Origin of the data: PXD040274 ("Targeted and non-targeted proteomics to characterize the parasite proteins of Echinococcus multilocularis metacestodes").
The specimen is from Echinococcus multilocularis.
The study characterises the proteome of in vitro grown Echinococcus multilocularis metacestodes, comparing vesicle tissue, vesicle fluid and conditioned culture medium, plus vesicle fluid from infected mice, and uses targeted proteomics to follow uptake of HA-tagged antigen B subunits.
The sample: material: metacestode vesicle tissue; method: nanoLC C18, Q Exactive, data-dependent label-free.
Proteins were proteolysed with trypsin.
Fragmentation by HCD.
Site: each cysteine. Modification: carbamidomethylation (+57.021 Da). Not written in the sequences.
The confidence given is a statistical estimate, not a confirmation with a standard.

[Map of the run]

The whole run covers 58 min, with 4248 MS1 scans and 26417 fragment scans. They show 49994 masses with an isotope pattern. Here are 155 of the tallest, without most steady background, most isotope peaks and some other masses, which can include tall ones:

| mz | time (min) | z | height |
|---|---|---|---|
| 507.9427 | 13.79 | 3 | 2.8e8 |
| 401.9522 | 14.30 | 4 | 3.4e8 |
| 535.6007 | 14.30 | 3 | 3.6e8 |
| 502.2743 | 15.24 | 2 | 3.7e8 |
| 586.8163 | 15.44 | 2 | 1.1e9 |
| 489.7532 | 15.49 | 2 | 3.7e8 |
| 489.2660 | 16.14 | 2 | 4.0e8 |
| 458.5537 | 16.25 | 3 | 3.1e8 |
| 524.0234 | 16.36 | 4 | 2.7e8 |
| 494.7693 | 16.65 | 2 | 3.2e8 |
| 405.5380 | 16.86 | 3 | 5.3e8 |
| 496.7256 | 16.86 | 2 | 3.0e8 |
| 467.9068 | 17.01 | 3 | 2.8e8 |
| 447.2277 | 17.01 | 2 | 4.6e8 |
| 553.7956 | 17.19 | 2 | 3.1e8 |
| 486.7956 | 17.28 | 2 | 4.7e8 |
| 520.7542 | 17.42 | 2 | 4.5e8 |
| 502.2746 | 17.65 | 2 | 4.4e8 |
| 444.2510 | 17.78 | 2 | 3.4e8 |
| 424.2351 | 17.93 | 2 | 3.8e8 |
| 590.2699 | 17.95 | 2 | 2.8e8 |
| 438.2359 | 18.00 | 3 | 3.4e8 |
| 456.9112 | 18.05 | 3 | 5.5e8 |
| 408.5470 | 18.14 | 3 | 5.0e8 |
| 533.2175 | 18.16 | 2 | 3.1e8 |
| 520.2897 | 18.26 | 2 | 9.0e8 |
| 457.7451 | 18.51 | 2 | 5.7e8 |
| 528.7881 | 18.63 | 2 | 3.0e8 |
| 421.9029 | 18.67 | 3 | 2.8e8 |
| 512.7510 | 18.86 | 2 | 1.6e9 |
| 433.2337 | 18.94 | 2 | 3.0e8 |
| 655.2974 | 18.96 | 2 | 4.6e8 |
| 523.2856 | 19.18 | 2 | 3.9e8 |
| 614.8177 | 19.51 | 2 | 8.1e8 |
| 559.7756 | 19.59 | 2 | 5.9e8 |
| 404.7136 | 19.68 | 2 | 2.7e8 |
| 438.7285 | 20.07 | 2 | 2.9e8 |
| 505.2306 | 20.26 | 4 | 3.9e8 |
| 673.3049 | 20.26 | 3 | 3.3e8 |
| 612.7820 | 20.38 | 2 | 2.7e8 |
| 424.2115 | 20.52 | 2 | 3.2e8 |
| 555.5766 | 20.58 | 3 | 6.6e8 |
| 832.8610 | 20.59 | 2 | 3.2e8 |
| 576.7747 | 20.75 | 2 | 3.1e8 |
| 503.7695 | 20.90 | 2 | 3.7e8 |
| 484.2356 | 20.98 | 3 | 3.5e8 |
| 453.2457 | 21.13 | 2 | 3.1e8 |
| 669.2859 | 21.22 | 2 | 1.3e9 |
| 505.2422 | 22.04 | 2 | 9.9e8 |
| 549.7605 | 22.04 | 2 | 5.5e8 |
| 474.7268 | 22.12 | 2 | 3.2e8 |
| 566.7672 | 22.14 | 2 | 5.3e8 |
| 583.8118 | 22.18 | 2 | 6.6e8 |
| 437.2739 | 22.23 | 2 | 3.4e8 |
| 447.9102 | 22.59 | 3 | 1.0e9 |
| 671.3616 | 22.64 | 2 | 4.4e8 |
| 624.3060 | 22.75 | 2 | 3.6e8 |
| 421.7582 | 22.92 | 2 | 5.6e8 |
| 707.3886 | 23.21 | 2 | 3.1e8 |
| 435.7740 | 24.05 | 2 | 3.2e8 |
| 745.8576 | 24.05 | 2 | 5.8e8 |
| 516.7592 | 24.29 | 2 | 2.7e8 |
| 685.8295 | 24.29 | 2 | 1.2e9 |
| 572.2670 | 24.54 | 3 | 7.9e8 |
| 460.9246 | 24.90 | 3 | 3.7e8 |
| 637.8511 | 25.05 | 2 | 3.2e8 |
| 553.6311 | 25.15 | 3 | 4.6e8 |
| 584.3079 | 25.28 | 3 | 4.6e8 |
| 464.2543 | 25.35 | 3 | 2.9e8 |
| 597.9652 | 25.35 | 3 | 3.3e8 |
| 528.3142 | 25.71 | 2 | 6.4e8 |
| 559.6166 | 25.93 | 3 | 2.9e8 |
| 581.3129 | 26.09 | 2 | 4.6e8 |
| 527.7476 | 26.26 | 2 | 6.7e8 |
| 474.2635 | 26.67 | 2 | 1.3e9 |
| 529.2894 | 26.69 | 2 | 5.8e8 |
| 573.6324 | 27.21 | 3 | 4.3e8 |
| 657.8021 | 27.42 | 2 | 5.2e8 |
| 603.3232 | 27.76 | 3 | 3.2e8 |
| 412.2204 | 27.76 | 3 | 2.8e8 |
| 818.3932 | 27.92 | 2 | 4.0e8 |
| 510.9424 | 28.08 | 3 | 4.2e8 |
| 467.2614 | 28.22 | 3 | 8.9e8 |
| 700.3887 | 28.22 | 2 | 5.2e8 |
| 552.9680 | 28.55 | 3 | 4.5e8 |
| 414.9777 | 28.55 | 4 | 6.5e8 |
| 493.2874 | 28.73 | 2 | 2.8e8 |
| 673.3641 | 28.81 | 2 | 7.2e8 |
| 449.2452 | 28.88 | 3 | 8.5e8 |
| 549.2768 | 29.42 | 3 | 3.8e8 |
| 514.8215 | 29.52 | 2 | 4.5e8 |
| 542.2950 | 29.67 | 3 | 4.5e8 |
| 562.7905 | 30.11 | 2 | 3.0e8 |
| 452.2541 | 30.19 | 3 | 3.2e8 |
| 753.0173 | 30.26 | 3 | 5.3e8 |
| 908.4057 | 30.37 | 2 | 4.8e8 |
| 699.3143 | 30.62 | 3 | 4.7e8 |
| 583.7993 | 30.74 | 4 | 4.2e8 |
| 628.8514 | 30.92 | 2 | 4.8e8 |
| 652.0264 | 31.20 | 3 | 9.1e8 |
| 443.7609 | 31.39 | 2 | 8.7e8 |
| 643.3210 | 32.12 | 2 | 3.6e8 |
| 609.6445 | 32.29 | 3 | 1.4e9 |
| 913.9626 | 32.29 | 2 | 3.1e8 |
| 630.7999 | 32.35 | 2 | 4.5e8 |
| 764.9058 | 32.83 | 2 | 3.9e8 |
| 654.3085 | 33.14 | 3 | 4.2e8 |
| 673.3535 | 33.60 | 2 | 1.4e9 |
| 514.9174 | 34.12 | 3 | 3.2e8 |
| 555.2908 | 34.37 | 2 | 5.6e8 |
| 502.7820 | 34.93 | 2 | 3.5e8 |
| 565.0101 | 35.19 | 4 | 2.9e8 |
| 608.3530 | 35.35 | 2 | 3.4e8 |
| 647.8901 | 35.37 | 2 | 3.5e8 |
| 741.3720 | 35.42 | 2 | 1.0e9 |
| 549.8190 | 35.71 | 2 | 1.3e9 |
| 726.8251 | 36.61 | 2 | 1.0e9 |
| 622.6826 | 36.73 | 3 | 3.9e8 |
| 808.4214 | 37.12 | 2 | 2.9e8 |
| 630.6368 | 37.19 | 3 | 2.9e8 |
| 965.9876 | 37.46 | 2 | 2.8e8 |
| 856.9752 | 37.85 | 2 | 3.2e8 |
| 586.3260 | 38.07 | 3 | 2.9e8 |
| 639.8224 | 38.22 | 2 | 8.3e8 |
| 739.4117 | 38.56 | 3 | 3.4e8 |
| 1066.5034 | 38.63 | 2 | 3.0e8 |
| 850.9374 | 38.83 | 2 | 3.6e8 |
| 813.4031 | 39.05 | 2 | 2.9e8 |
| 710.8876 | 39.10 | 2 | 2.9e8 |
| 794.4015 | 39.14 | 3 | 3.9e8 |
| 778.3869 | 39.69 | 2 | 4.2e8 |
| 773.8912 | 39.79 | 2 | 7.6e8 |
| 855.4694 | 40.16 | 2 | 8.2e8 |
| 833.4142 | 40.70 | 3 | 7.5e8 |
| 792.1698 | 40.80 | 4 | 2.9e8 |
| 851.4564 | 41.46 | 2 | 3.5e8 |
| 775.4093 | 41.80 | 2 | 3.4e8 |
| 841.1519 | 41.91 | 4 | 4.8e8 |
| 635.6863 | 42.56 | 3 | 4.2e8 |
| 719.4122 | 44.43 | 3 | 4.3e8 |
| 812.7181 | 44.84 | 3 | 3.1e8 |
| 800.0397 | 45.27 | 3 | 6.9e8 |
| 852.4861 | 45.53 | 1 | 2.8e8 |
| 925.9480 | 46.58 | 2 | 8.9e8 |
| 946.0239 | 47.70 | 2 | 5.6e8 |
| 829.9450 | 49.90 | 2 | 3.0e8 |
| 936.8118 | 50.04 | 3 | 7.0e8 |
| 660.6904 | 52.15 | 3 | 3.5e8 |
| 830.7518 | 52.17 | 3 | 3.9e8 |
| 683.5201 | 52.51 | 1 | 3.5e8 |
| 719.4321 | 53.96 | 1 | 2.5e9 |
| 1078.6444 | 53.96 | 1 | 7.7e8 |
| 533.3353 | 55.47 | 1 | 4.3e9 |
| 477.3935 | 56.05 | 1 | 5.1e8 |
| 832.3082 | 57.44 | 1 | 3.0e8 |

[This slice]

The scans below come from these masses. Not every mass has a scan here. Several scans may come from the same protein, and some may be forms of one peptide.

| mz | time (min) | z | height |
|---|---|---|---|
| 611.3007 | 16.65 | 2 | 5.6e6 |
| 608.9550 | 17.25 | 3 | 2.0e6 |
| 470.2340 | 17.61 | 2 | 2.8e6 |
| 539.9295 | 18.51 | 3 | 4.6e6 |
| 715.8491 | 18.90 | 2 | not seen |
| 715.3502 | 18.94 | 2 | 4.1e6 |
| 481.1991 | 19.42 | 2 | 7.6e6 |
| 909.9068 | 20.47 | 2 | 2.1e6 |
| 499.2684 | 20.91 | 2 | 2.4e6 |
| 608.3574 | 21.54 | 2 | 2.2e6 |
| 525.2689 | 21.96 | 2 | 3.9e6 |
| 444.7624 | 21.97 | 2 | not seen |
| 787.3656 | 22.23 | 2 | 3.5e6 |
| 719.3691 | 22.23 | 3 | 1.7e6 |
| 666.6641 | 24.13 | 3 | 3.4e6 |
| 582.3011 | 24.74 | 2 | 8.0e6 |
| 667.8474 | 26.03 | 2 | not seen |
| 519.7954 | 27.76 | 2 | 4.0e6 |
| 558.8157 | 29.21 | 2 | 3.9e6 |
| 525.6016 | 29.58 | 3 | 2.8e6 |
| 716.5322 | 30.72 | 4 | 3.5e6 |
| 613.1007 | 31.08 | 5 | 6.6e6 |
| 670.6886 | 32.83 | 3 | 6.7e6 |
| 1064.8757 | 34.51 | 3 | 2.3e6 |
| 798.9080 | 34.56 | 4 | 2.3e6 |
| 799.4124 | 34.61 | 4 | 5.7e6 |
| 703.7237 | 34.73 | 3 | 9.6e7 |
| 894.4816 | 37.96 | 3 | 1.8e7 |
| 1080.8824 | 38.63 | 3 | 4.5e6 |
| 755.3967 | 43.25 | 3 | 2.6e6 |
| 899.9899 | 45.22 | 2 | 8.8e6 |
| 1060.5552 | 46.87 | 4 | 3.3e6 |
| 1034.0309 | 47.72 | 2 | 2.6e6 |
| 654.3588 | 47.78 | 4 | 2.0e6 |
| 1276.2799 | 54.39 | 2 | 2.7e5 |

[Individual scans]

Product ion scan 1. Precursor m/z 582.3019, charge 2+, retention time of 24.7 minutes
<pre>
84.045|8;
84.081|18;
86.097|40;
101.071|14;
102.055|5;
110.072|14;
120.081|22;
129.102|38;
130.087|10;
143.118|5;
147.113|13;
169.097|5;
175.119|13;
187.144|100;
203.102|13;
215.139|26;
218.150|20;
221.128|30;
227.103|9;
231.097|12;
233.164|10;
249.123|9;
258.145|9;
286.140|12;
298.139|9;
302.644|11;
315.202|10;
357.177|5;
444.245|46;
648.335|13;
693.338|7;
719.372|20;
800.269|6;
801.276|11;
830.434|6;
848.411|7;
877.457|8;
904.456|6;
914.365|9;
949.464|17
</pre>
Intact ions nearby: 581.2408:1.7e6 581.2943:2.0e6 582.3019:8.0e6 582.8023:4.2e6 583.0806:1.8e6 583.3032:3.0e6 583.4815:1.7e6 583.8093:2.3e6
Ion assignments:
a2	187.144
y4	444.245
L/I immonium	86.097
y1-H2O	129.102
b2	215.139
F immonium	120.081
y2	218.150
y7	719.372
K-NH3 immonium	84.081
y9	949.464
y1	147.113
y6	648.335
TE-CO internal	203.102
TE internal	231.097
y1-NH3	130.087
PEA internal	298.139
PE internal	227.103
E-H2O immonium	84.045
y8	848.411
E immonium	102.055
Shortlist:
* TLTEAGFPEAK (very high)
Source protein: Exocyst complex component 8 (EmuJ_000902400, A0A068YGA8)

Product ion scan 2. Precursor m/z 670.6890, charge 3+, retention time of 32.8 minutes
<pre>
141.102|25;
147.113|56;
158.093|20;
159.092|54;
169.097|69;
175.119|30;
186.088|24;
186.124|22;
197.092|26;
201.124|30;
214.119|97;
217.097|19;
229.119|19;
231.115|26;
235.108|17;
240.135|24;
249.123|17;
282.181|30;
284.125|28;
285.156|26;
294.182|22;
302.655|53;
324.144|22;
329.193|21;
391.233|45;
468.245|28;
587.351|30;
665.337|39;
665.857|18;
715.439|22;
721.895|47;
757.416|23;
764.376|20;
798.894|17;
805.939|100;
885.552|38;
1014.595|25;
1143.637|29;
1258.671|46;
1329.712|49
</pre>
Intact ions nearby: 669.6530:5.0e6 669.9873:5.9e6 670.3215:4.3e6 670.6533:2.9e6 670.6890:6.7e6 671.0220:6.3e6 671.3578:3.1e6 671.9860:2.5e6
Ion assignments:
y15(2+)	805.939
b2	214.119
PA internal	169.097
y12	1329.712
y13(2+)	721.895
y11	1258.671
y8	885.552
y1	175.119
PAL internal	282.181
EV-CO internal	201.124
y5	587.351
y10	1143.637
PALAD internal	468.245
ADP internal	284.125
b2-NH3	197.092
b3	285.156
y9	1014.595
PA-CO internal	141.102
NA internal	186.088
y14(2+)	757.416
a2	186.124
y5(2+)	294.182
y1-NH3	158.093
EV internal	229.119
Shortlist:
* VNADPALADEEGLKAEVLR (very high)
Source protein: Protein bicaudal D (EmuJ_001090250, A0A068YEG8)

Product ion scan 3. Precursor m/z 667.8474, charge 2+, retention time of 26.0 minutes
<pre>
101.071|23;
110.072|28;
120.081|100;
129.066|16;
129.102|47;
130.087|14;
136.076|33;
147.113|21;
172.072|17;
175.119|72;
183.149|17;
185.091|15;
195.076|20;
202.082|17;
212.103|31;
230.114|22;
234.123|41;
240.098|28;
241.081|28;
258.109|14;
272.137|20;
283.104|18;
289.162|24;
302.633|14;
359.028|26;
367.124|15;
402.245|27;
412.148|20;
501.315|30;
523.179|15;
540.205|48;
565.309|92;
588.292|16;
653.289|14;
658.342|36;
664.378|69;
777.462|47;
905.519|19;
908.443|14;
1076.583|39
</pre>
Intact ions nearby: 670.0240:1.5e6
Ion assignments:
y4	565.309
y1	175.119
y5	664.378
b5-NH3	540.205
y6	777.462
y9	1076.583
parent-H2O(2+)	658.342
Y immonium	136.076
b2-NH3	241.081
b2-H2O	240.098
y3	402.245
y2	289.162
a1	101.071
a2	230.114
b4-NH3	412.148
y2-NH3	272.137
y7	905.519
GN internal	172.072
b2	258.109
b6-NH3	653.289
Shortlist:
* QEGNQLVYLNR as its M+1 isotope (very high)
Source protein: Exocyst complex component 8 (EmuJ_000902400, A0A068YGA8)

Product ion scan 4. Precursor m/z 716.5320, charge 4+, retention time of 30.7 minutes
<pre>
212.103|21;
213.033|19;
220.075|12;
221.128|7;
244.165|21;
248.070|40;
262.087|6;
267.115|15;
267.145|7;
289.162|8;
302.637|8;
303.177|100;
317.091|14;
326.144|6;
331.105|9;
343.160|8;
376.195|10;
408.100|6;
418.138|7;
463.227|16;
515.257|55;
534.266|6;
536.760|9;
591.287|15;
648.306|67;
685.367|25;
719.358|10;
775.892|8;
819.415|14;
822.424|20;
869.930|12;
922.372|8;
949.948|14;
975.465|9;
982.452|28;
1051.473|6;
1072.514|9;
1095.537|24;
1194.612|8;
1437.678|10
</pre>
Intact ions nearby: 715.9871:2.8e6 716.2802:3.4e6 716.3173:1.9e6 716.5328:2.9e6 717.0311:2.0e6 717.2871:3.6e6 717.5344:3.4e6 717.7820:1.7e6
Ion assignments: none made
Shortlist: unknown

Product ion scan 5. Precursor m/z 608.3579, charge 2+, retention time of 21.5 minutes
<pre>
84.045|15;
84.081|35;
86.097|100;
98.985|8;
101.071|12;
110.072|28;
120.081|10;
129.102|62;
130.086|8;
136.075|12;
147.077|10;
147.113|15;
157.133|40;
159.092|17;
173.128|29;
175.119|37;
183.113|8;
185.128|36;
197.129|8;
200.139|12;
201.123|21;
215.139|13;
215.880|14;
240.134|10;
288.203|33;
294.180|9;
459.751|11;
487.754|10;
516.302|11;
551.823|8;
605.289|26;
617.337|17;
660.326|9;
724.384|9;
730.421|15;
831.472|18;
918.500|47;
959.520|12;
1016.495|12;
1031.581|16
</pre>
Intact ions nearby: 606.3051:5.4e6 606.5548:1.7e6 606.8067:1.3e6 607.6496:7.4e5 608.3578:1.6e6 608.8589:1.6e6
Ion assignments:
L/I immonium	86.097
y8	918.500
a2	157.133
y1	175.119
b2	185.128
K-NH3 immonium	84.081
IS-CO internal	173.128
IS internal	201.123
y7	831.472
y5	617.337
y9	1031.581
E-H2O immonium	84.045
y6	730.421
TI internal	215.139
AK internal	200.139
y8(2+)	459.751
TI-H2O internal	197.129
IS-H2O internal	183.113
Shortlist:
* ALISTINEAKR (very high)
Source protein: Exocyst complex component 8 (EmuJ_000902400, A0A068YGA8)

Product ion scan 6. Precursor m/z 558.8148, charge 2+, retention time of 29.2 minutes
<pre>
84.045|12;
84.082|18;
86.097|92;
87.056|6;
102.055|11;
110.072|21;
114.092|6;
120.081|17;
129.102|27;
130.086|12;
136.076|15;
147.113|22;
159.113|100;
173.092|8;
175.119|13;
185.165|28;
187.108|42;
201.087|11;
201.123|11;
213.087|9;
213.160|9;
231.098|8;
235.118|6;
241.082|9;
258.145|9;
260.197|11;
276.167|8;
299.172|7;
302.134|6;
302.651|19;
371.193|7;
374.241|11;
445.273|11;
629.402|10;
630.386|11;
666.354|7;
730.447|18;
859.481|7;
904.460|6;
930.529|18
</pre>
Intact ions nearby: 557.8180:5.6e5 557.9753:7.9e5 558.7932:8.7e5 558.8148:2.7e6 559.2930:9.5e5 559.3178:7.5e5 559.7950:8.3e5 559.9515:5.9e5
Ion assignments:
a2	159.113
L/I immonium	86.097
b2	187.108
y1-H2O	129.102
y1	147.113
K-NH3 immonium	84.082
y9	930.529
y7	730.447
E-H2O immonium	84.045
y1-NH3	130.086
y4	445.273
E immonium	102.055
y3	374.241
AE internal	201.087
y2	260.197
y6	629.402
b3	258.145
ET-H2O internal	213.087
TA internal	173.092
ET internal	231.098
y8	859.481
LAN internal	299.172
N immonium	87.056
AET internal	302.134
Shortlist:
* SVAETALANLK (very high)
Source protein: Protein bicaudal D (EmuJ_001090250, A0A068YEG8)

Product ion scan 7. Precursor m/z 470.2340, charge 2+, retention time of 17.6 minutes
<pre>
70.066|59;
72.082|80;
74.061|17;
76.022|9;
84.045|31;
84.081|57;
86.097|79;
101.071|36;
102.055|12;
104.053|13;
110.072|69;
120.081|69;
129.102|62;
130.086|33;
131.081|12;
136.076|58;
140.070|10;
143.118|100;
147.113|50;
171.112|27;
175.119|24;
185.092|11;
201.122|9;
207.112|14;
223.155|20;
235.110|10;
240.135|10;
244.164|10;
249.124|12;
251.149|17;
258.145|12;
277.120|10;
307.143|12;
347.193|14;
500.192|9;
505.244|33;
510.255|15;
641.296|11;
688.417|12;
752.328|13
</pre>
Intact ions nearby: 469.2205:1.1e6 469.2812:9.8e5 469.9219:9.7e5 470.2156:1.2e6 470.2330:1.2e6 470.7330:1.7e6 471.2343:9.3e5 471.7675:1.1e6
Ion assignments:
a2	143.118
V immonium	72.082
y1-H2O	129.102
Y immonium	136.076
K-NH3 immonium	84.081
y1	147.113
Q immonium	101.071
y1-NH3	130.086
E-H2O immonium	84.045
b2	171.112
y4	510.255
y3	347.193
M immonium	104.053
y6-NH3	752.328
y2-H2O	258.145
E immonium	102.055
y5	641.296
Shortlist:
* AVQMYAEK (very high)
Source protein: Protein bicaudal D (EmuJ_001090250, A0A068YEG8)

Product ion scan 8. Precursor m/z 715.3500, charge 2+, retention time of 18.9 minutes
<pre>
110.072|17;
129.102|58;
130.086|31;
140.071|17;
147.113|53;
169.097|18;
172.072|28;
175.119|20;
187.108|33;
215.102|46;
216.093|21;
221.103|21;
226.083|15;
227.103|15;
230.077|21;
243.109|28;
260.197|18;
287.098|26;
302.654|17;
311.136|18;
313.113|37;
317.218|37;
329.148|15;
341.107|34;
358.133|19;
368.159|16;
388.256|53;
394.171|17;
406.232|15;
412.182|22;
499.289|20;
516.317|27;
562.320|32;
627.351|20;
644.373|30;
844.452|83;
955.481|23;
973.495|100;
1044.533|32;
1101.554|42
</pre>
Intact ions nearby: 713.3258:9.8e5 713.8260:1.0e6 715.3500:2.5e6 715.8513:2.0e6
Ion assignments:
y9	973.495
y8	844.452
y1-H2O	129.102
y4	388.256
y1	147.113
b2	215.102
y11	1101.554
y3	317.218
a2	187.108
y10	1044.533
y1-NH3	130.086
y6	644.373
NGA internal	243.109
NG internal	172.072
y5	516.317
DNG internal	287.098
y9-H2O	955.481
DN internal	230.077
y6-NH3	627.351
y5-NH3	499.289
b3-H2O	311.136
y2	260.197
b4-H2O	368.159
b3	329.148
Shortlist:
* VDNGAEEAQQAGLK (very high)
Source protein: Protein bicaudal D (EmuJ_001090250, A0A068YEG8)

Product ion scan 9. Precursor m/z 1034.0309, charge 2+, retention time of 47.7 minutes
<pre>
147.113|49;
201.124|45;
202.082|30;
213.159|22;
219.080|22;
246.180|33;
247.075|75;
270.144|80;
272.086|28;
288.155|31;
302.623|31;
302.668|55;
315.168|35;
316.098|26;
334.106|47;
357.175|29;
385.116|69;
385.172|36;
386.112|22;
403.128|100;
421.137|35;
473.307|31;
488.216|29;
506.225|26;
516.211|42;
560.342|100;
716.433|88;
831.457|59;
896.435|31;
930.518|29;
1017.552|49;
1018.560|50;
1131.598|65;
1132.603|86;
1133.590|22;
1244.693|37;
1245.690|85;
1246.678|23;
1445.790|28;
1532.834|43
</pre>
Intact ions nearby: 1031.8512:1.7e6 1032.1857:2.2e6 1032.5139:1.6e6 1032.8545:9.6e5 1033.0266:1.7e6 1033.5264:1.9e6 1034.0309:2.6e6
Ion assignments:
y5	560.342
b4-H2O	403.128
y7	716.433
y11 isotope	1132.603
y12 isotope	1245.690
SSI-H2O internal	270.144
b2	247.075
y11	1131.598
y8	831.457
y10 isotope	1018.560
y1	147.113
y10	1017.552
b3	334.106
SI internal	201.124
b5-H2O	516.211
y12	1244.693
b4	421.137
LNS internal	315.168
y2	246.180
SSI internal	288.155
y4	473.307
NS internal	202.082
y9	930.518
b3-H2O	316.098
LV internal	213.159
a2	219.080
Shortlist:
* MDSSISSLLNSVDGVSNLVK as its M+2 isotope (very high)
Source protein: Exocyst complex component 8 (EmuJ_000902400, A0A068YGA8)

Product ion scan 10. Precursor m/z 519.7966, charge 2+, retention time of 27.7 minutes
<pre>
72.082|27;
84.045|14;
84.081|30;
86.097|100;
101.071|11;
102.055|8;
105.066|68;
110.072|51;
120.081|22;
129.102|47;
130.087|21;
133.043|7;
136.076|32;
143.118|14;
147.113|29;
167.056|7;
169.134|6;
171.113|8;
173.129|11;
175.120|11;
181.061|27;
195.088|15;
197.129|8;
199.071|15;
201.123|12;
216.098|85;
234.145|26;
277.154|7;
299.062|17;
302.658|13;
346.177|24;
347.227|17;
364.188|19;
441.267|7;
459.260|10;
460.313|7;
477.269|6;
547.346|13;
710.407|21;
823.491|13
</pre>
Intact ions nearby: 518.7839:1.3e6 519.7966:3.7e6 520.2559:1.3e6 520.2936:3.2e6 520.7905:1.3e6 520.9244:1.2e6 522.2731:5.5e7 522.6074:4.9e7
Ion assignments:
L/I immonium	86.097
b2	216.098
y1-H2O	129.102
Y immonium	136.076
K-NH3 immonium	84.081
y1	147.113
y2	234.145
IYS-H2O internal	346.177
y6	710.407
y1-NH3	130.087
IYS internal	364.188
y3	347.227
b2-NH3	199.071
Q-NH3 immonium	84.045
y5	547.346
y7	823.491
SI internal	201.123
Q immonium	101.071
SI-CO internal	173.129
y4	460.313
IY internal	277.154
IYSI internal	477.269
Shortlist:
* SQIYSIISK (very high)
Source protein: Eukaryotic translation initiation factor 3 subunit C (EmuJ_000128100, A0A087VZ86)

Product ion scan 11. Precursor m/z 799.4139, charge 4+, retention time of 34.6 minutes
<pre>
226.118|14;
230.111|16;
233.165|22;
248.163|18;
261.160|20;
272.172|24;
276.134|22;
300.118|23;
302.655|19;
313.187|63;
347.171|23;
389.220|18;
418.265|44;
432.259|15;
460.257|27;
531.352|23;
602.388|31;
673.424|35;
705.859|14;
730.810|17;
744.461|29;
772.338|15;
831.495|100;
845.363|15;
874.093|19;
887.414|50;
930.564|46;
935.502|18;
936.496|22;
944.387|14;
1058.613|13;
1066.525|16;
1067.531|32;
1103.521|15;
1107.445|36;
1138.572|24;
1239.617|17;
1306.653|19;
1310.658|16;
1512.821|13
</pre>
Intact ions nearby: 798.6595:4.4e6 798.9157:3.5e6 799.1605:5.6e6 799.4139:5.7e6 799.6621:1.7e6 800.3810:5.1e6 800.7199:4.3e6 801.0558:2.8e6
Ion assignments:
y9	831.495
b3	313.187
y10	930.564
y4	418.265
y7	673.424
y6	602.388
y8	744.461
b4	460.257
PSD internal	300.118
AQF internal	347.171
y5	531.352
QF internal	276.134
FL-CO internal	233.165
FL internal	261.160
y2	248.163
QFL internal	389.220
QT internal	230.111
a4	432.259
PQ internal	226.118
y15	1512.821
y11	1058.613
Shortlist:
* LAQFLPSDASPDHHYPQQTQVSAAAIGLTK as its M+3 isotope (high)
Source protein: Exocyst complex component 8 (EmuJ_000902400, A0A068YGA8)

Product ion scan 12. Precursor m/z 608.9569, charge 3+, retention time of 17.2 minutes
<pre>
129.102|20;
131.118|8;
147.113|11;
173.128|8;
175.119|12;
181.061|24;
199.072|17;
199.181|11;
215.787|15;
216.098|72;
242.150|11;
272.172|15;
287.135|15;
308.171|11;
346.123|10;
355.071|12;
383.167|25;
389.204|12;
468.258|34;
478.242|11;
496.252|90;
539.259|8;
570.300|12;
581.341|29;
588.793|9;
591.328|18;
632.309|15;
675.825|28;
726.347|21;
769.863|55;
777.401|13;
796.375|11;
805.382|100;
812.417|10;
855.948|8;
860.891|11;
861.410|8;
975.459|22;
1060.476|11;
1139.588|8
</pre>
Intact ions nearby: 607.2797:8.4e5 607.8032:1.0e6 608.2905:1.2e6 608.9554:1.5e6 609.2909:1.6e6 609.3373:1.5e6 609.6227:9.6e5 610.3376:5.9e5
Ion assignments:
y15(2+)	805.382
b2	216.098
y14(2+)	769.863
y12(2+)	675.825
y13(2+)	726.347
b2-NH3	199.072
y11(2+)	632.309
y2	272.172
b3	287.135
y6	777.401
y1	175.119
y6(2+)	389.204
y9-NH3	1060.476
y16-NH3(2+)	860.891
y15-H2O(2+)	796.375
y10(2+)	588.793
y9(2+)	539.259
Shortlist:
* SQASTSSVANDEYGRPR (very high)
Source protein: Chloride channel protein (EmuJ_000209700, A0A087W182)

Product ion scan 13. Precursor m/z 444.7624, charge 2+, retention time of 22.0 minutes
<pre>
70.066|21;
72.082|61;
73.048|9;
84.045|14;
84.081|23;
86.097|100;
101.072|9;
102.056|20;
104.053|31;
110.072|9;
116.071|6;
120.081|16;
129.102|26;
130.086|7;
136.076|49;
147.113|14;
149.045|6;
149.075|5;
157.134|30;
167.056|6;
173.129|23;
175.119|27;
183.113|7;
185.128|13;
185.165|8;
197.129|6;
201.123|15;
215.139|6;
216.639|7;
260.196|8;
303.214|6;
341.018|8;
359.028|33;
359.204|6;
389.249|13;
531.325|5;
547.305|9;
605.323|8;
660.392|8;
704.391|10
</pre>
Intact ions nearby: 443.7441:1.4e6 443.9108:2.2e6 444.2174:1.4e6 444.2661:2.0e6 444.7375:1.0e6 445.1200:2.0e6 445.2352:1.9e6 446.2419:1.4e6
Ion assignments:
L/I immonium	86.097
V immonium	72.082
a2	157.134
y1	175.119
b2	185.128
y3	389.249
y6	704.391
y5	605.323
Shortlist:
* AIVTDTLR (very high)
Source protein: Protein bicaudal D (EmuJ_001090250, A0A068YEG8)

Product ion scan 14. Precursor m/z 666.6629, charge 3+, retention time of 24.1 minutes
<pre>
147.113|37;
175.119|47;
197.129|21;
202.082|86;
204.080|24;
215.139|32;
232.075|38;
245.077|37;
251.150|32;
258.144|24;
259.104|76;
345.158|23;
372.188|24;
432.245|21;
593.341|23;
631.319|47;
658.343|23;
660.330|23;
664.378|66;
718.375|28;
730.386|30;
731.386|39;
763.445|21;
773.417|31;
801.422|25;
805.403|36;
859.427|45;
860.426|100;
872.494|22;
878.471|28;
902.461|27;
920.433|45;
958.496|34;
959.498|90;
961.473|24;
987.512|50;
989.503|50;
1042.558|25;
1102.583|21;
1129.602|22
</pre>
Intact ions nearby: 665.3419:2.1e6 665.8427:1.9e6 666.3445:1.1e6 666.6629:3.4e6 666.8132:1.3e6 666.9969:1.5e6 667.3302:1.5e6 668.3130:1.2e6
Ion assignments:
b7	664.378
b10-H2O	989.503
y9	920.433
y1	147.113
y8	805.403
b2	251.150
y7	718.375
b9	878.471
b6	593.341
y4	432.245
b8	763.445
Shortlist:
* LHLTGAAVDEADSGTQGEVK (very high)
Source protein: Exocyst complex component 8 (EmuJ_000902400, A0A068YGA8)
Likely interfering peptide: NSGLVEVGENGVR (2+, m/z 665.34): y1 175.119, b2 202.082, b3 259.104, b4 372.188, y6 631.319, y7 730.386, y8 859.427, y9 958.496

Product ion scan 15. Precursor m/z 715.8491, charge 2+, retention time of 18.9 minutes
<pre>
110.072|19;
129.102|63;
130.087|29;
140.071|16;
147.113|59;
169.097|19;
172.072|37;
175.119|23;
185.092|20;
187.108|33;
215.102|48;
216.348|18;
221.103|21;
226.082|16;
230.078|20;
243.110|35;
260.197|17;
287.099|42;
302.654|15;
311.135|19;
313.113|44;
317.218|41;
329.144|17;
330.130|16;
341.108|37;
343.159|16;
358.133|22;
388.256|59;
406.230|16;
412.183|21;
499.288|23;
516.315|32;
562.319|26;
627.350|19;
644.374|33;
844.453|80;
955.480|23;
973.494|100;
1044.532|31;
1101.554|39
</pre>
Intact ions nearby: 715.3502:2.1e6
Ion assignments:
y9	973.494
y8	844.453
y1-H2O	129.102
y1	147.113
y4	388.256
b2	215.102
DNG internal	287.099
y3	317.218
y11	1101.554
NG internal	172.072
NGA internal	243.110
y6	644.374
a2	187.108
y5	516.315
y10	1044.532
y1-NH3	130.087
y5-NH3	499.288
y9-H2O	955.480
DNGA internal	358.133
DN internal	230.078
y6-NH3	627.350
b3-H2O	311.135
b3	329.144
y2	260.197
AEE internal	330.130
Shortlist:
* VDNGAEEAQQAGLK as its M+1 isotope (very high)
Source protein: Protein bicaudal D (EmuJ_001090250, A0A068YEG8)

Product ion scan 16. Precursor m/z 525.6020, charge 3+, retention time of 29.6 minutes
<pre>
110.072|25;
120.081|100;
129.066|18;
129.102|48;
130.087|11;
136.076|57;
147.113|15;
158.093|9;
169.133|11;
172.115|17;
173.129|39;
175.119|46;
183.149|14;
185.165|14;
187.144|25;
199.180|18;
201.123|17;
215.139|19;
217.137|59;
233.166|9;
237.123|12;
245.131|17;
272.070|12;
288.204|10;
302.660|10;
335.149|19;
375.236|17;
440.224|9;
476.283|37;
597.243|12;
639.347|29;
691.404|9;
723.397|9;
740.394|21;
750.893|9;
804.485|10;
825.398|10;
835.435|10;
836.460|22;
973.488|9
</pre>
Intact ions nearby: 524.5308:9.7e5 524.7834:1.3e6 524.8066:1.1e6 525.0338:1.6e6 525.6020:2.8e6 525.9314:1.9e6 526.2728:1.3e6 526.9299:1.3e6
Ion assignments:
F immonium	120.081
a2	217.137
Y immonium	136.076
y1	175.119
SI-CO internal	173.129
y4	476.283
y5	639.347
y6	740.394
b2	245.131
SI internal	201.123
y3	375.236
y2	288.204
y1-NH3	158.093
Shortlist:
* MLKEDAFTYTSIR (very high)
Source protein: Protein bicaudal D (EmuJ_001090250, A0A068YEG8)

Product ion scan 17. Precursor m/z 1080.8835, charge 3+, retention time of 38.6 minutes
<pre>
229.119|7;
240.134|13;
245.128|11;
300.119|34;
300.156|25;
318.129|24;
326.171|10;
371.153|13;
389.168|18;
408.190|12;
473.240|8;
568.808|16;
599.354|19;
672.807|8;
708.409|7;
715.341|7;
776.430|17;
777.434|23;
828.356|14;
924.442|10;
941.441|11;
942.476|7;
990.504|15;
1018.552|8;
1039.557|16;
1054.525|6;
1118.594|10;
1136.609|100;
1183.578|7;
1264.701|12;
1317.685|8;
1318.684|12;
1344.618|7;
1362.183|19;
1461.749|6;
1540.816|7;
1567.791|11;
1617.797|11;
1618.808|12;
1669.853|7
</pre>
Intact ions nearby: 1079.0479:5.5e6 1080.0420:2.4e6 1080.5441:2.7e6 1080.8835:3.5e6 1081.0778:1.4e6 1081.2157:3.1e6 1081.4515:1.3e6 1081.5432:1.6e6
Ion assignments: none made
Shortlist: unassigned

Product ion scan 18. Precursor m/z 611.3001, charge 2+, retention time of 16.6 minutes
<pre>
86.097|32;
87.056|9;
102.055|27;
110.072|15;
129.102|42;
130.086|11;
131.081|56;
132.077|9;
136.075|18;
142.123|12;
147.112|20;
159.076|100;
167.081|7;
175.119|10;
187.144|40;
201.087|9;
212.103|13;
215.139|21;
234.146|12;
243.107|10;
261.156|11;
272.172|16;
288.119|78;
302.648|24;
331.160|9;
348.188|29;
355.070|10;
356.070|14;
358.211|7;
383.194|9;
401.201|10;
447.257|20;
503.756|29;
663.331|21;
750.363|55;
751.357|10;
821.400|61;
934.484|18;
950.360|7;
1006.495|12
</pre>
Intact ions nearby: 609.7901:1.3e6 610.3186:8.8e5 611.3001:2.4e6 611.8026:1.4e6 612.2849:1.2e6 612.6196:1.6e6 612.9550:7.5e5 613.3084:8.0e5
Ion assignments:
b2	159.076
b3	288.119
y8	821.400
a2	131.081
y7	750.363
y1-H2O	129.102
L/I immonium	86.097
y3	348.188
E immonium	102.055
y6	663.331
y4	447.257
y1	147.112
y9	934.484
y2	234.146
y1-NH3	130.086
b4	401.201
y3-NH3	331.160
b4-H2O	383.194
AE internal	201.087
N immonium	87.056
Shortlist:
* SAELASSEVNSK (very high)
Source protein: Protein bicaudal D (EmuJ_001090250, A0A068YEG8)

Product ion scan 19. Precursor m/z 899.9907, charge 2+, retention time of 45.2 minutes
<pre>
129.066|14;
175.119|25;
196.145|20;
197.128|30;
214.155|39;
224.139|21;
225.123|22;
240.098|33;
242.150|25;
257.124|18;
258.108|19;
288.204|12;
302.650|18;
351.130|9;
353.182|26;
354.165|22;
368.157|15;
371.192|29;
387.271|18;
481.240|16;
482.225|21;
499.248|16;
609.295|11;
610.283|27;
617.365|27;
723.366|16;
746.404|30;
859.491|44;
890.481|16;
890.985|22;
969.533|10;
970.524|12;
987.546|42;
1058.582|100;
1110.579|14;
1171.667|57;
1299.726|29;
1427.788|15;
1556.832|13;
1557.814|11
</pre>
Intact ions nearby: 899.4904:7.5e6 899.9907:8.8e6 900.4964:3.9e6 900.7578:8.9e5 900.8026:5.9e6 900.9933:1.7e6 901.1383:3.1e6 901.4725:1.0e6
Ion assignments:
y9	1058.582
y10	1171.667
y7	859.491
y8	987.546
a2	214.155
EQ-H2O internal	240.098
y6	746.404
y11	1299.726
b3	371.192
y5	617.365
b5-NH3	610.283
b3-H2O	353.182
y1	175.119
b2	242.150
b2-NH3	225.123
b3-NH3	354.165
parent-H2O(2+) isotope	890.985
b2-H2O	224.139
b4-NH3	482.225
EQ internal	258.108
QQ internal	257.124
y3	387.271
b4-H2O	481.240
b6-NH3	723.366
b4	499.248
parent-H2O(2+)	890.481
y12	1427.788
y13	1556.832
y8-NH3	970.524
y2	288.204
b5-H2O	609.295
y8-H2O	969.533
Shortlist:
* QLEQQLAQLETEVLR as its M+1 isotope (high)

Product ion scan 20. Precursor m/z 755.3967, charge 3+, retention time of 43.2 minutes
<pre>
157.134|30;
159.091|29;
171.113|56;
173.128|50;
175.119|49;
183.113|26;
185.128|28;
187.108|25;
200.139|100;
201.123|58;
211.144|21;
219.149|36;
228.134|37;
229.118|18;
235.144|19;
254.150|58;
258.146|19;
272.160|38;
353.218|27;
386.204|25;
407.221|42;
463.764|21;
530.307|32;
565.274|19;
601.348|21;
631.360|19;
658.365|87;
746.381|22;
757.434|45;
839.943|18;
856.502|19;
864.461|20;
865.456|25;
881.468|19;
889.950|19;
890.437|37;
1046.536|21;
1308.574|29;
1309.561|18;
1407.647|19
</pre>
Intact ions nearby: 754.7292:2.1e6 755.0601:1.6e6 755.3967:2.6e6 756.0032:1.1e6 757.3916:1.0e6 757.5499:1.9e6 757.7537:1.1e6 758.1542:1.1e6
Ion assignments:
b3-H2O	254.150
b2	171.113
b8	757.434
b3	272.160
b4-H2O	353.218
y3-H2O	386.204
y18(2+)	1046.536
y7-NH3	864.461
y7	881.468
y15(2+)	889.950
y2-NH3	258.146
Shortlist:
* AVTVIAAMMHQLDHQLVEQK as its M+2 isotope (high)
Source protein: Exocyst complex component 8 (EmuJ_000902400, A0A068YGA8)

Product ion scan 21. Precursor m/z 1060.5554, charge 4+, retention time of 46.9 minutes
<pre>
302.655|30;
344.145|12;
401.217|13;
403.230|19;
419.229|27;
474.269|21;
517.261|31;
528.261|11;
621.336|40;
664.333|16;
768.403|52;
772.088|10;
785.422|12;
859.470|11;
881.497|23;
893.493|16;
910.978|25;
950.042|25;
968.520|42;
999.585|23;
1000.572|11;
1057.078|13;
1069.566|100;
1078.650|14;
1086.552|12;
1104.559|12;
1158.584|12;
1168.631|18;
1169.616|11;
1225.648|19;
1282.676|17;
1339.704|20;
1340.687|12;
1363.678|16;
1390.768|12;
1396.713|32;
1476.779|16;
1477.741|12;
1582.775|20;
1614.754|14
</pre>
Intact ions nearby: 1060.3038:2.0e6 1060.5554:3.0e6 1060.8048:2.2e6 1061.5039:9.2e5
Ion assignments: none made
Shortlist: unassigned

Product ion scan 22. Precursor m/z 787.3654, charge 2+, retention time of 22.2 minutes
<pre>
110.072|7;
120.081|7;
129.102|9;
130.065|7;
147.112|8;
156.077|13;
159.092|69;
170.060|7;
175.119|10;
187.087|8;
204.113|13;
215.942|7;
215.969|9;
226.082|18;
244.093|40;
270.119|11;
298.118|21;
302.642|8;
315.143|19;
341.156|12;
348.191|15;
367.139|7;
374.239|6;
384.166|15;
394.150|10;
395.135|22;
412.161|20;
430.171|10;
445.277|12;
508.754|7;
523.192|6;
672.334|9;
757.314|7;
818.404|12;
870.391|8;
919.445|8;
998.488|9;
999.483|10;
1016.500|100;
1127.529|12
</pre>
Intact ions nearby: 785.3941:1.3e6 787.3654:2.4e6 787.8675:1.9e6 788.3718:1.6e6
Ion assignments:
y10	1016.500
W immonium	159.092
b2	244.093
b3-H2O	412.161
WQ internal	315.143
b2-H2O	226.082
y4	445.277
y8	818.404
y11-NH3	1127.529
y10-H2O isotope	999.483
b3	430.171
y10-H2O	998.488
y1-H2O	129.102
y1	147.112
y9	919.445
y10(2+)	508.754
y3	374.239
Shortlist:
* ENWQPTGNSDANIK (very high)
Source protein: Exocyst complex component 8 (EmuJ_000902400, A0A068YGA8)

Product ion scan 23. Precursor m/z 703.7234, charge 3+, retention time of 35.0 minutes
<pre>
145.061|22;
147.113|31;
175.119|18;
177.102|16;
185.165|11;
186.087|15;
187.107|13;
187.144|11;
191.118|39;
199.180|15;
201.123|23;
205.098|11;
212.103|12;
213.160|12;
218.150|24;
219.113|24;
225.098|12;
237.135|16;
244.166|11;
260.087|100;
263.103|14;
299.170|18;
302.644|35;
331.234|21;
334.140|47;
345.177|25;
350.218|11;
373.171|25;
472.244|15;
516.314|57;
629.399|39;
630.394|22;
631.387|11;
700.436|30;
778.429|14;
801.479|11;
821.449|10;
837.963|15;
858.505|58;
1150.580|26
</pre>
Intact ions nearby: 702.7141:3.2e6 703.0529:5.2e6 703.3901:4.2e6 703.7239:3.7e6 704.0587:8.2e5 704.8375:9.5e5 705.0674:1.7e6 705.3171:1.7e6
Ion assignments: none made
Shortlist: unassigned
Several fragments fit a peptide of similar m/z: SGDIVLVHSAGGGVGTAIGQLAK (3+, m/z 703.06): b2 145.061, y1 147.113, y2 218.150, b3 260.087, y3 331.234, b4 373.171, y5 516.314, y6 629.399, y7 700.436, y8 801.479, b8 821.449, y9 858.505, b13 1150.580

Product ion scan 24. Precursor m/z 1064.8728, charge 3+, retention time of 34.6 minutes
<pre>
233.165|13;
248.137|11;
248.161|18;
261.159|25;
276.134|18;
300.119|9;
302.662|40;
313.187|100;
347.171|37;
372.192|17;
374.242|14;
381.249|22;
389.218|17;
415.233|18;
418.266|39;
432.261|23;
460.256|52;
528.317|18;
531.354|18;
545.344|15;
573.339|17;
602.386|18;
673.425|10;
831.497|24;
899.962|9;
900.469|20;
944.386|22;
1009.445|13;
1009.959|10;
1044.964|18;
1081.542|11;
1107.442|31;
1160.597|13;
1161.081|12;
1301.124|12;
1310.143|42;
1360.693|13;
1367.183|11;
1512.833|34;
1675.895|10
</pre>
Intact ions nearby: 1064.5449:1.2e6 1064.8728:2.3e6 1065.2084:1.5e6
Ion assignments:
b3	313.187
b4	460.256
y25(2+)	1310.143
y4	418.266
AQF internal	347.171
y15	1512.833
FL internal	261.159
y9	831.497
a4	432.261
QF internal	276.134
y5	531.354
y2	248.161
y6	602.386
b5	573.339
QFL internal	389.218
a5	545.344
y22(2+)	1160.597
FL-CO internal	233.165
y25-H2O(2+)	1301.124
y20(2+)	1081.542
y7	673.425
y16	1675.895
PSD internal	300.119
Shortlist:
* LAQFLPSDASPDHHYPQQTQVSAAAIGLTK as its M+1 isotope (high)
Source protein: Exocyst complex component 8 (EmuJ_000902400, A0A068YGA8)

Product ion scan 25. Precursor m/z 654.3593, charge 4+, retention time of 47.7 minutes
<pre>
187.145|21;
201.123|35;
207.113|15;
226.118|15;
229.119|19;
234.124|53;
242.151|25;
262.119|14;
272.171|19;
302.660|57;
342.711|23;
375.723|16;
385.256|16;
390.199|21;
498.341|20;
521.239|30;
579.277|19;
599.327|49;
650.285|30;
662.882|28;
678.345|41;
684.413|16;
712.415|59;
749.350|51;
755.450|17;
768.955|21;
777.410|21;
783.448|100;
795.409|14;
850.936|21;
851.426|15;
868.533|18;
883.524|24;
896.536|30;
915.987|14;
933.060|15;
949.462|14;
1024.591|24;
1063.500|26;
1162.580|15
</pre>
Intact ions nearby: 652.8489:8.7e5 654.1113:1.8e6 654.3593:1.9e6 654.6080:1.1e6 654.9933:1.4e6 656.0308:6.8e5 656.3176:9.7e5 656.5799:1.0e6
Ion assignments:
b7	783.448
b6	712.415
y6	749.350
b5	599.327
SI internal	201.123
y5	650.285
y4	521.239
b8	896.536
y9	1063.500
LQ internal	242.151
b9	1024.591
y3	390.199
y15-NH3(2+)	850.936
VE internal	229.119
a8	868.533
a7	755.450
a6	684.413
y10	1162.580
y16(2+)	915.987
y14(2+)	795.409
y8	949.462
Shortlist:
* SRLQNLAIQLADKVNSIVEMNEK as its M+1 isotope (very high)
Source protein: Eukaryotic translation initiation factor 3 subunit C (EmuJ_000128100, A0A087VZ86)

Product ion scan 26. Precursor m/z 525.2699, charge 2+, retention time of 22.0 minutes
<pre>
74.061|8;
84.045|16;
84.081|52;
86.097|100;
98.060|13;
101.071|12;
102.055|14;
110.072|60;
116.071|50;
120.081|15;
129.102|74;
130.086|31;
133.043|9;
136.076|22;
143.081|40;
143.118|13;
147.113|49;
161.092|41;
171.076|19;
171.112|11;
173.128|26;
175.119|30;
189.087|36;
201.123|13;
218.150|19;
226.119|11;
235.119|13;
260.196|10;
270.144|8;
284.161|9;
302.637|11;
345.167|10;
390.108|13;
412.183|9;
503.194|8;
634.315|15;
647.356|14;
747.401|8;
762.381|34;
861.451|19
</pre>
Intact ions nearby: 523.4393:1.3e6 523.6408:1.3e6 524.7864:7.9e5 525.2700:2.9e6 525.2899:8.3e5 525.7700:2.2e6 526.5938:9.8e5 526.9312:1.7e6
Ion assignments:
L/I immonium	86.097
y1-H2O	129.102
K-NH3 immonium	84.081
y1	147.113
a2	161.092
b2	189.087
y6	762.381
y1-NH3	130.086
y7	861.451
b2-H2O	171.076
y5	647.356
DNC internal	390.108
y2	260.196
C(cam) immonium	133.043
T immonium	74.061
b3-H2O	270.144
DNCL internal	503.194
Shortlist:
* STVDNCLLK (very high)
Source protein: Exocyst complex component 8 (EmuJ_000902400, A0A068YGA8)

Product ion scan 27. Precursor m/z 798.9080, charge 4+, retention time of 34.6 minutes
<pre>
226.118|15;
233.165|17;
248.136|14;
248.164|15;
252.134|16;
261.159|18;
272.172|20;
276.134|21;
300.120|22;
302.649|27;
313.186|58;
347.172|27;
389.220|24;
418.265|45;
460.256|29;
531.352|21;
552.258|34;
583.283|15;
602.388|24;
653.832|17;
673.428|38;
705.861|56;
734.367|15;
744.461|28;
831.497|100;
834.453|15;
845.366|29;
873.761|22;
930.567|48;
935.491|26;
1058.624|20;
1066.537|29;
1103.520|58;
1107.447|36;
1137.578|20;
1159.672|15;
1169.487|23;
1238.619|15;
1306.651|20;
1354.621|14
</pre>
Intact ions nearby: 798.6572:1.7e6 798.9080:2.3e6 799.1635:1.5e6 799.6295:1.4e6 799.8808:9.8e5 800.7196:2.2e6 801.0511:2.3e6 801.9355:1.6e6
Ion assignments:
y9	831.497
b3	313.186
y10	930.567
y4	418.265
y7	673.428
b4	460.256
y8	744.461
AQF internal	347.172
QFL internal	389.220
y6	602.388
y25(3+)	873.761
PSD internal	300.120
y5	531.352
QF internal	276.134
y11	1058.624
FL internal	261.159
FL-CO internal	233.165
PQQTQ internal	583.283
PQ internal	226.118
y2	248.164
y12	1159.672
Shortlist:
* LAQFLPSDASPDHHYPQQTQVSAAAIGLTK as its M+1 isotope (high)
Source protein: Exocyst complex component 8 (EmuJ_000902400, A0A068YGA8)

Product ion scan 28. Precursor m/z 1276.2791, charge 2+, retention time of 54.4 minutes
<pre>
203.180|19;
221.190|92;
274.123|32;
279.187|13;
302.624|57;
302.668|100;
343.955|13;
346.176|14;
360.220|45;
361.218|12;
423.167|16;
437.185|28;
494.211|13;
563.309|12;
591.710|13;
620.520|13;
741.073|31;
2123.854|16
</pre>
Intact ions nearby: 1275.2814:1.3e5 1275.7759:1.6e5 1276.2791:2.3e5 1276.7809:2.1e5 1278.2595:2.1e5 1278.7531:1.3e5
Ion assignments: none made
Shortlist: unknown

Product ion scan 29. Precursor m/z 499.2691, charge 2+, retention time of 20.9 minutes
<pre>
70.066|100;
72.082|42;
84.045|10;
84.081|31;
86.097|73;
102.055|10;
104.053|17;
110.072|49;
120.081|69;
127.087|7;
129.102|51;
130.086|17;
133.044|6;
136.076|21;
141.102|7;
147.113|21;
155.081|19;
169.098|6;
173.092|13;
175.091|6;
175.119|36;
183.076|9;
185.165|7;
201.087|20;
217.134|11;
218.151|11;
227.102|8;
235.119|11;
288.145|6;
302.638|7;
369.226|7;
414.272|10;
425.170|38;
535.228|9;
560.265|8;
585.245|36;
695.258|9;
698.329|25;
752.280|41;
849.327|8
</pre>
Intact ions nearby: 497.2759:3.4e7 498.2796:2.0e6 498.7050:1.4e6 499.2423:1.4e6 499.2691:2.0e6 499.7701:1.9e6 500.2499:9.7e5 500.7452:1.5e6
Ion assignments:
P immonium	70.066
F immonium	120.081
y1-H2O	129.102
H immonium	110.072
V immonium	72.082
K-NH3 immonium	84.081
y1	147.113
y1-NH3	130.086
M immonium	104.053
b2	235.119
y2	218.151
y4	414.272
b3-H2O	288.145
Shortlist:
* HPAFMPVAK (very high)
Source protein: Eukaryotic translation initiation factor 3 subunit C (EmuJ_000128100, A0A087VZ86)

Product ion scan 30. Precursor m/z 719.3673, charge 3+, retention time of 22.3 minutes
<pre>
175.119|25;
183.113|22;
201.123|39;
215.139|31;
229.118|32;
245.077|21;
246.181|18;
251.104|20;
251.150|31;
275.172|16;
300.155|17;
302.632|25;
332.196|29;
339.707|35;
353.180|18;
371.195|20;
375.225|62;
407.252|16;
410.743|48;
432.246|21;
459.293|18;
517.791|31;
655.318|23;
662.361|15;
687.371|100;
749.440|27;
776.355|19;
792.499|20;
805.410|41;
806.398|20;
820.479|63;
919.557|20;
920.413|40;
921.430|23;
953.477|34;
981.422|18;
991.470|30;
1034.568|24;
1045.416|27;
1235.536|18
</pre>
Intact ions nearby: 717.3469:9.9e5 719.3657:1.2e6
Ion assignments:
b8	820.479
y3	375.225
b8(2+)	410.743
y8	805.410
b6(2+)	339.707
b10(2+)	517.791
y10	991.470
b7	749.440
b10	1034.568
y4	432.246
y12	1235.536
y2	246.181
b3	407.252
Shortlist:
* RLHLTGAAVDEADSGTQGEVK as its M+2 isotope (very high)
Source protein: Exocyst complex component 8 (EmuJ_000902400, A0A068YGA8)

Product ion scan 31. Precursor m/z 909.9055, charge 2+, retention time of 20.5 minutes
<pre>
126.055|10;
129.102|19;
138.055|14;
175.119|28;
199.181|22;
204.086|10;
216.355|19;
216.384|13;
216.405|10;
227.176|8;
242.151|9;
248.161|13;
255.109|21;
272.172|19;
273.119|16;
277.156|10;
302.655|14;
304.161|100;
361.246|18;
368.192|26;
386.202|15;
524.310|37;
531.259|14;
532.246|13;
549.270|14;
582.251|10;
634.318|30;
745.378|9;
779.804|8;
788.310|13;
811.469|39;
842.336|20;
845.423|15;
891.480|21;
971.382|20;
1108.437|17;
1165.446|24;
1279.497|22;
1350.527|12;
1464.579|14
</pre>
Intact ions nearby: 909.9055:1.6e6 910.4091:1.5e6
Ion assignments:
y2	304.161
y1	175.119
y9	1165.446
a2	199.181
y10	1279.497
y7	971.382
y6	842.336
y8	1108.437
y12	1464.579
y13-NH3(2+)	788.310
y11	1350.527
y4	582.251
LQ internal	242.151
b2	227.176
Shortlist:
* ILQNANGHEMEYDER (very high)
Source protein: Eukaryotic translation initiation factor 3 subunit C (EmuJ_000128100, A0A087VZ86)

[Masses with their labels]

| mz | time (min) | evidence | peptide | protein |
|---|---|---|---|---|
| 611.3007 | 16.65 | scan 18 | SAELASSEVNSK | Protein bicaudal D (A0A068YEG8) |
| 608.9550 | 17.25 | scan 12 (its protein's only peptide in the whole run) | SQASTSSVANDEYGRPR | Chloride channel protein (A0A087W182) (rests on one peptide) |
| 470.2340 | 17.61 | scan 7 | AVQMYAEK | Protein bicaudal D (A0A068YEG8) |
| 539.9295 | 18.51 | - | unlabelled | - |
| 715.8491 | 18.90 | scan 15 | VDNGAEEAQQAGLK as its M+1 isotope | Protein bicaudal D (A0A068YEG8) |
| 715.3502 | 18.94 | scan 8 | VDNGAEEAQQAGLK | Protein bicaudal D (A0A068YEG8) |
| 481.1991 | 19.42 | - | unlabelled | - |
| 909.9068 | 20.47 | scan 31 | ILQNANGHEMEYDER | Eukaryotic translation initiation factor 3 subunit C (A0A087VZ86) |
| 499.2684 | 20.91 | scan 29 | HPAFMPVAK | Eukaryotic translation initiation factor 3 subunit C (A0A087VZ86) |
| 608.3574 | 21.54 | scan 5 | ALISTINEAKR | Exocyst complex component 8 (A0A068YGA8) |
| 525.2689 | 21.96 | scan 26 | STVDNCLLK | Exocyst complex component 8 (A0A068YGA8) |
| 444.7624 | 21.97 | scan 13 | AIVTDTLR | Protein bicaudal D (A0A068YEG8) |
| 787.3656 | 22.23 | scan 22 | ENWQPTGNSDANIK | Exocyst complex component 8 (A0A068YGA8) |
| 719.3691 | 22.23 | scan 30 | RLHLTGAAVDEADSGTQGEVK as its M+2 isotope | Exocyst complex component 8 (A0A068YGA8) |
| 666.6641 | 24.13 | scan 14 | LHLTGAAVDEADSGTQGEVK | Exocyst complex component 8 (A0A068YGA8) |
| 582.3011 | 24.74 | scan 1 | TLTEAGFPEAK | Exocyst complex component 8 (A0A068YGA8) |
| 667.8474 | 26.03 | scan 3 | QEGNQLVYLNR as its M+1 isotope | Exocyst complex component 8 (A0A068YGA8) |
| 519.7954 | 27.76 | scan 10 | SQIYSIISK | Eukaryotic translation initiation factor 3 subunit C (A0A087VZ86) |
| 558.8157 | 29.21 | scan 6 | SVAETALANLK | Protein bicaudal D (A0A068YEG8) |
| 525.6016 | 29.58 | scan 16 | MLKEDAFTYTSIR | Protein bicaudal D (A0A068YEG8) |
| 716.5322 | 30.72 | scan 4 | unlabelled | - |
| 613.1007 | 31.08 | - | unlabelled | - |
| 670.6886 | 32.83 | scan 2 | VNADPALADEEGLKAEVLR | Protein bicaudal D (A0A068YEG8) |
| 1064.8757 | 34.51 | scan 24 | LAQFLPSDASPDHHYPQQTQVSAAAIGLTK as its M+1 isotope | Exocyst complex component 8 (A0A068YGA8) |
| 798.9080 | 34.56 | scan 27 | LAQFLPSDASPDHHYPQQTQVSAAAIGLTK as its M+1 isotope | Exocyst complex component 8 (A0A068YGA8) |
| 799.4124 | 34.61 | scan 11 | LAQFLPSDASPDHHYPQQTQVSAAAIGLTK as its M+3 isotope | Exocyst complex component 8 (A0A068YGA8) |
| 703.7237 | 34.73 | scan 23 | unlabelled | - |
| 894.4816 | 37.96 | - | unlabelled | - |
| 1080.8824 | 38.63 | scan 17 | unlabelled | - |
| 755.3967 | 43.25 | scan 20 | AVTVIAAMMHQLDHQLVEQK as its M+2 isotope | Exocyst complex component 8 (A0A068YGA8) |
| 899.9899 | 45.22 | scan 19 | QLEQQLAQLETEVLR as its M+1 isotope | - |
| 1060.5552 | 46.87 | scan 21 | unlabelled | - |
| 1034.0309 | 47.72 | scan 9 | MDSSISSLLNSVDGVSNLVK as its M+2 isotope | Exocyst complex component 8 (A0A068YGA8) |
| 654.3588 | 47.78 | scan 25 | SRLQNLAIQLADKVNSIVEMNEK as its M+1 isotope | Eukaryotic translation initiation factor 3 subunit C (A0A087VZ86) |
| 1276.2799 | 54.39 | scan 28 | unlabelled | - |

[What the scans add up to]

- Scans 1, 3, 5, 9, 11, 14, 20, 22, 24, 26, 27 and 30: 10 peptides of Exocyst complex component 8 (EmuJ_000902400, A0A068YGA8). These scans cover residues 18-37, 65-84, 184-214, 332-361, 441-451, 545-553 and 577-601 of its 715 residues.
- Scans 2, 6, 7, 8, 13, 15, 16 and 18: 7 peptides of Protein bicaudal D (EmuJ_001090250, A0A068YEG8). These scans cover residues 327-338, 423-441, 460-473, 575-582, 635-645, 653-660 and 668-680 of its 875 residues.
- Scans 10, 25, 29 and 31: 4 peptides of Eukaryotic translation initiation factor 3 subunit C (EmuJ_000128100, A0A087VZ86). These scans cover residues 355-363, 423-437, 769-777 and 803-825 of its 858 residues.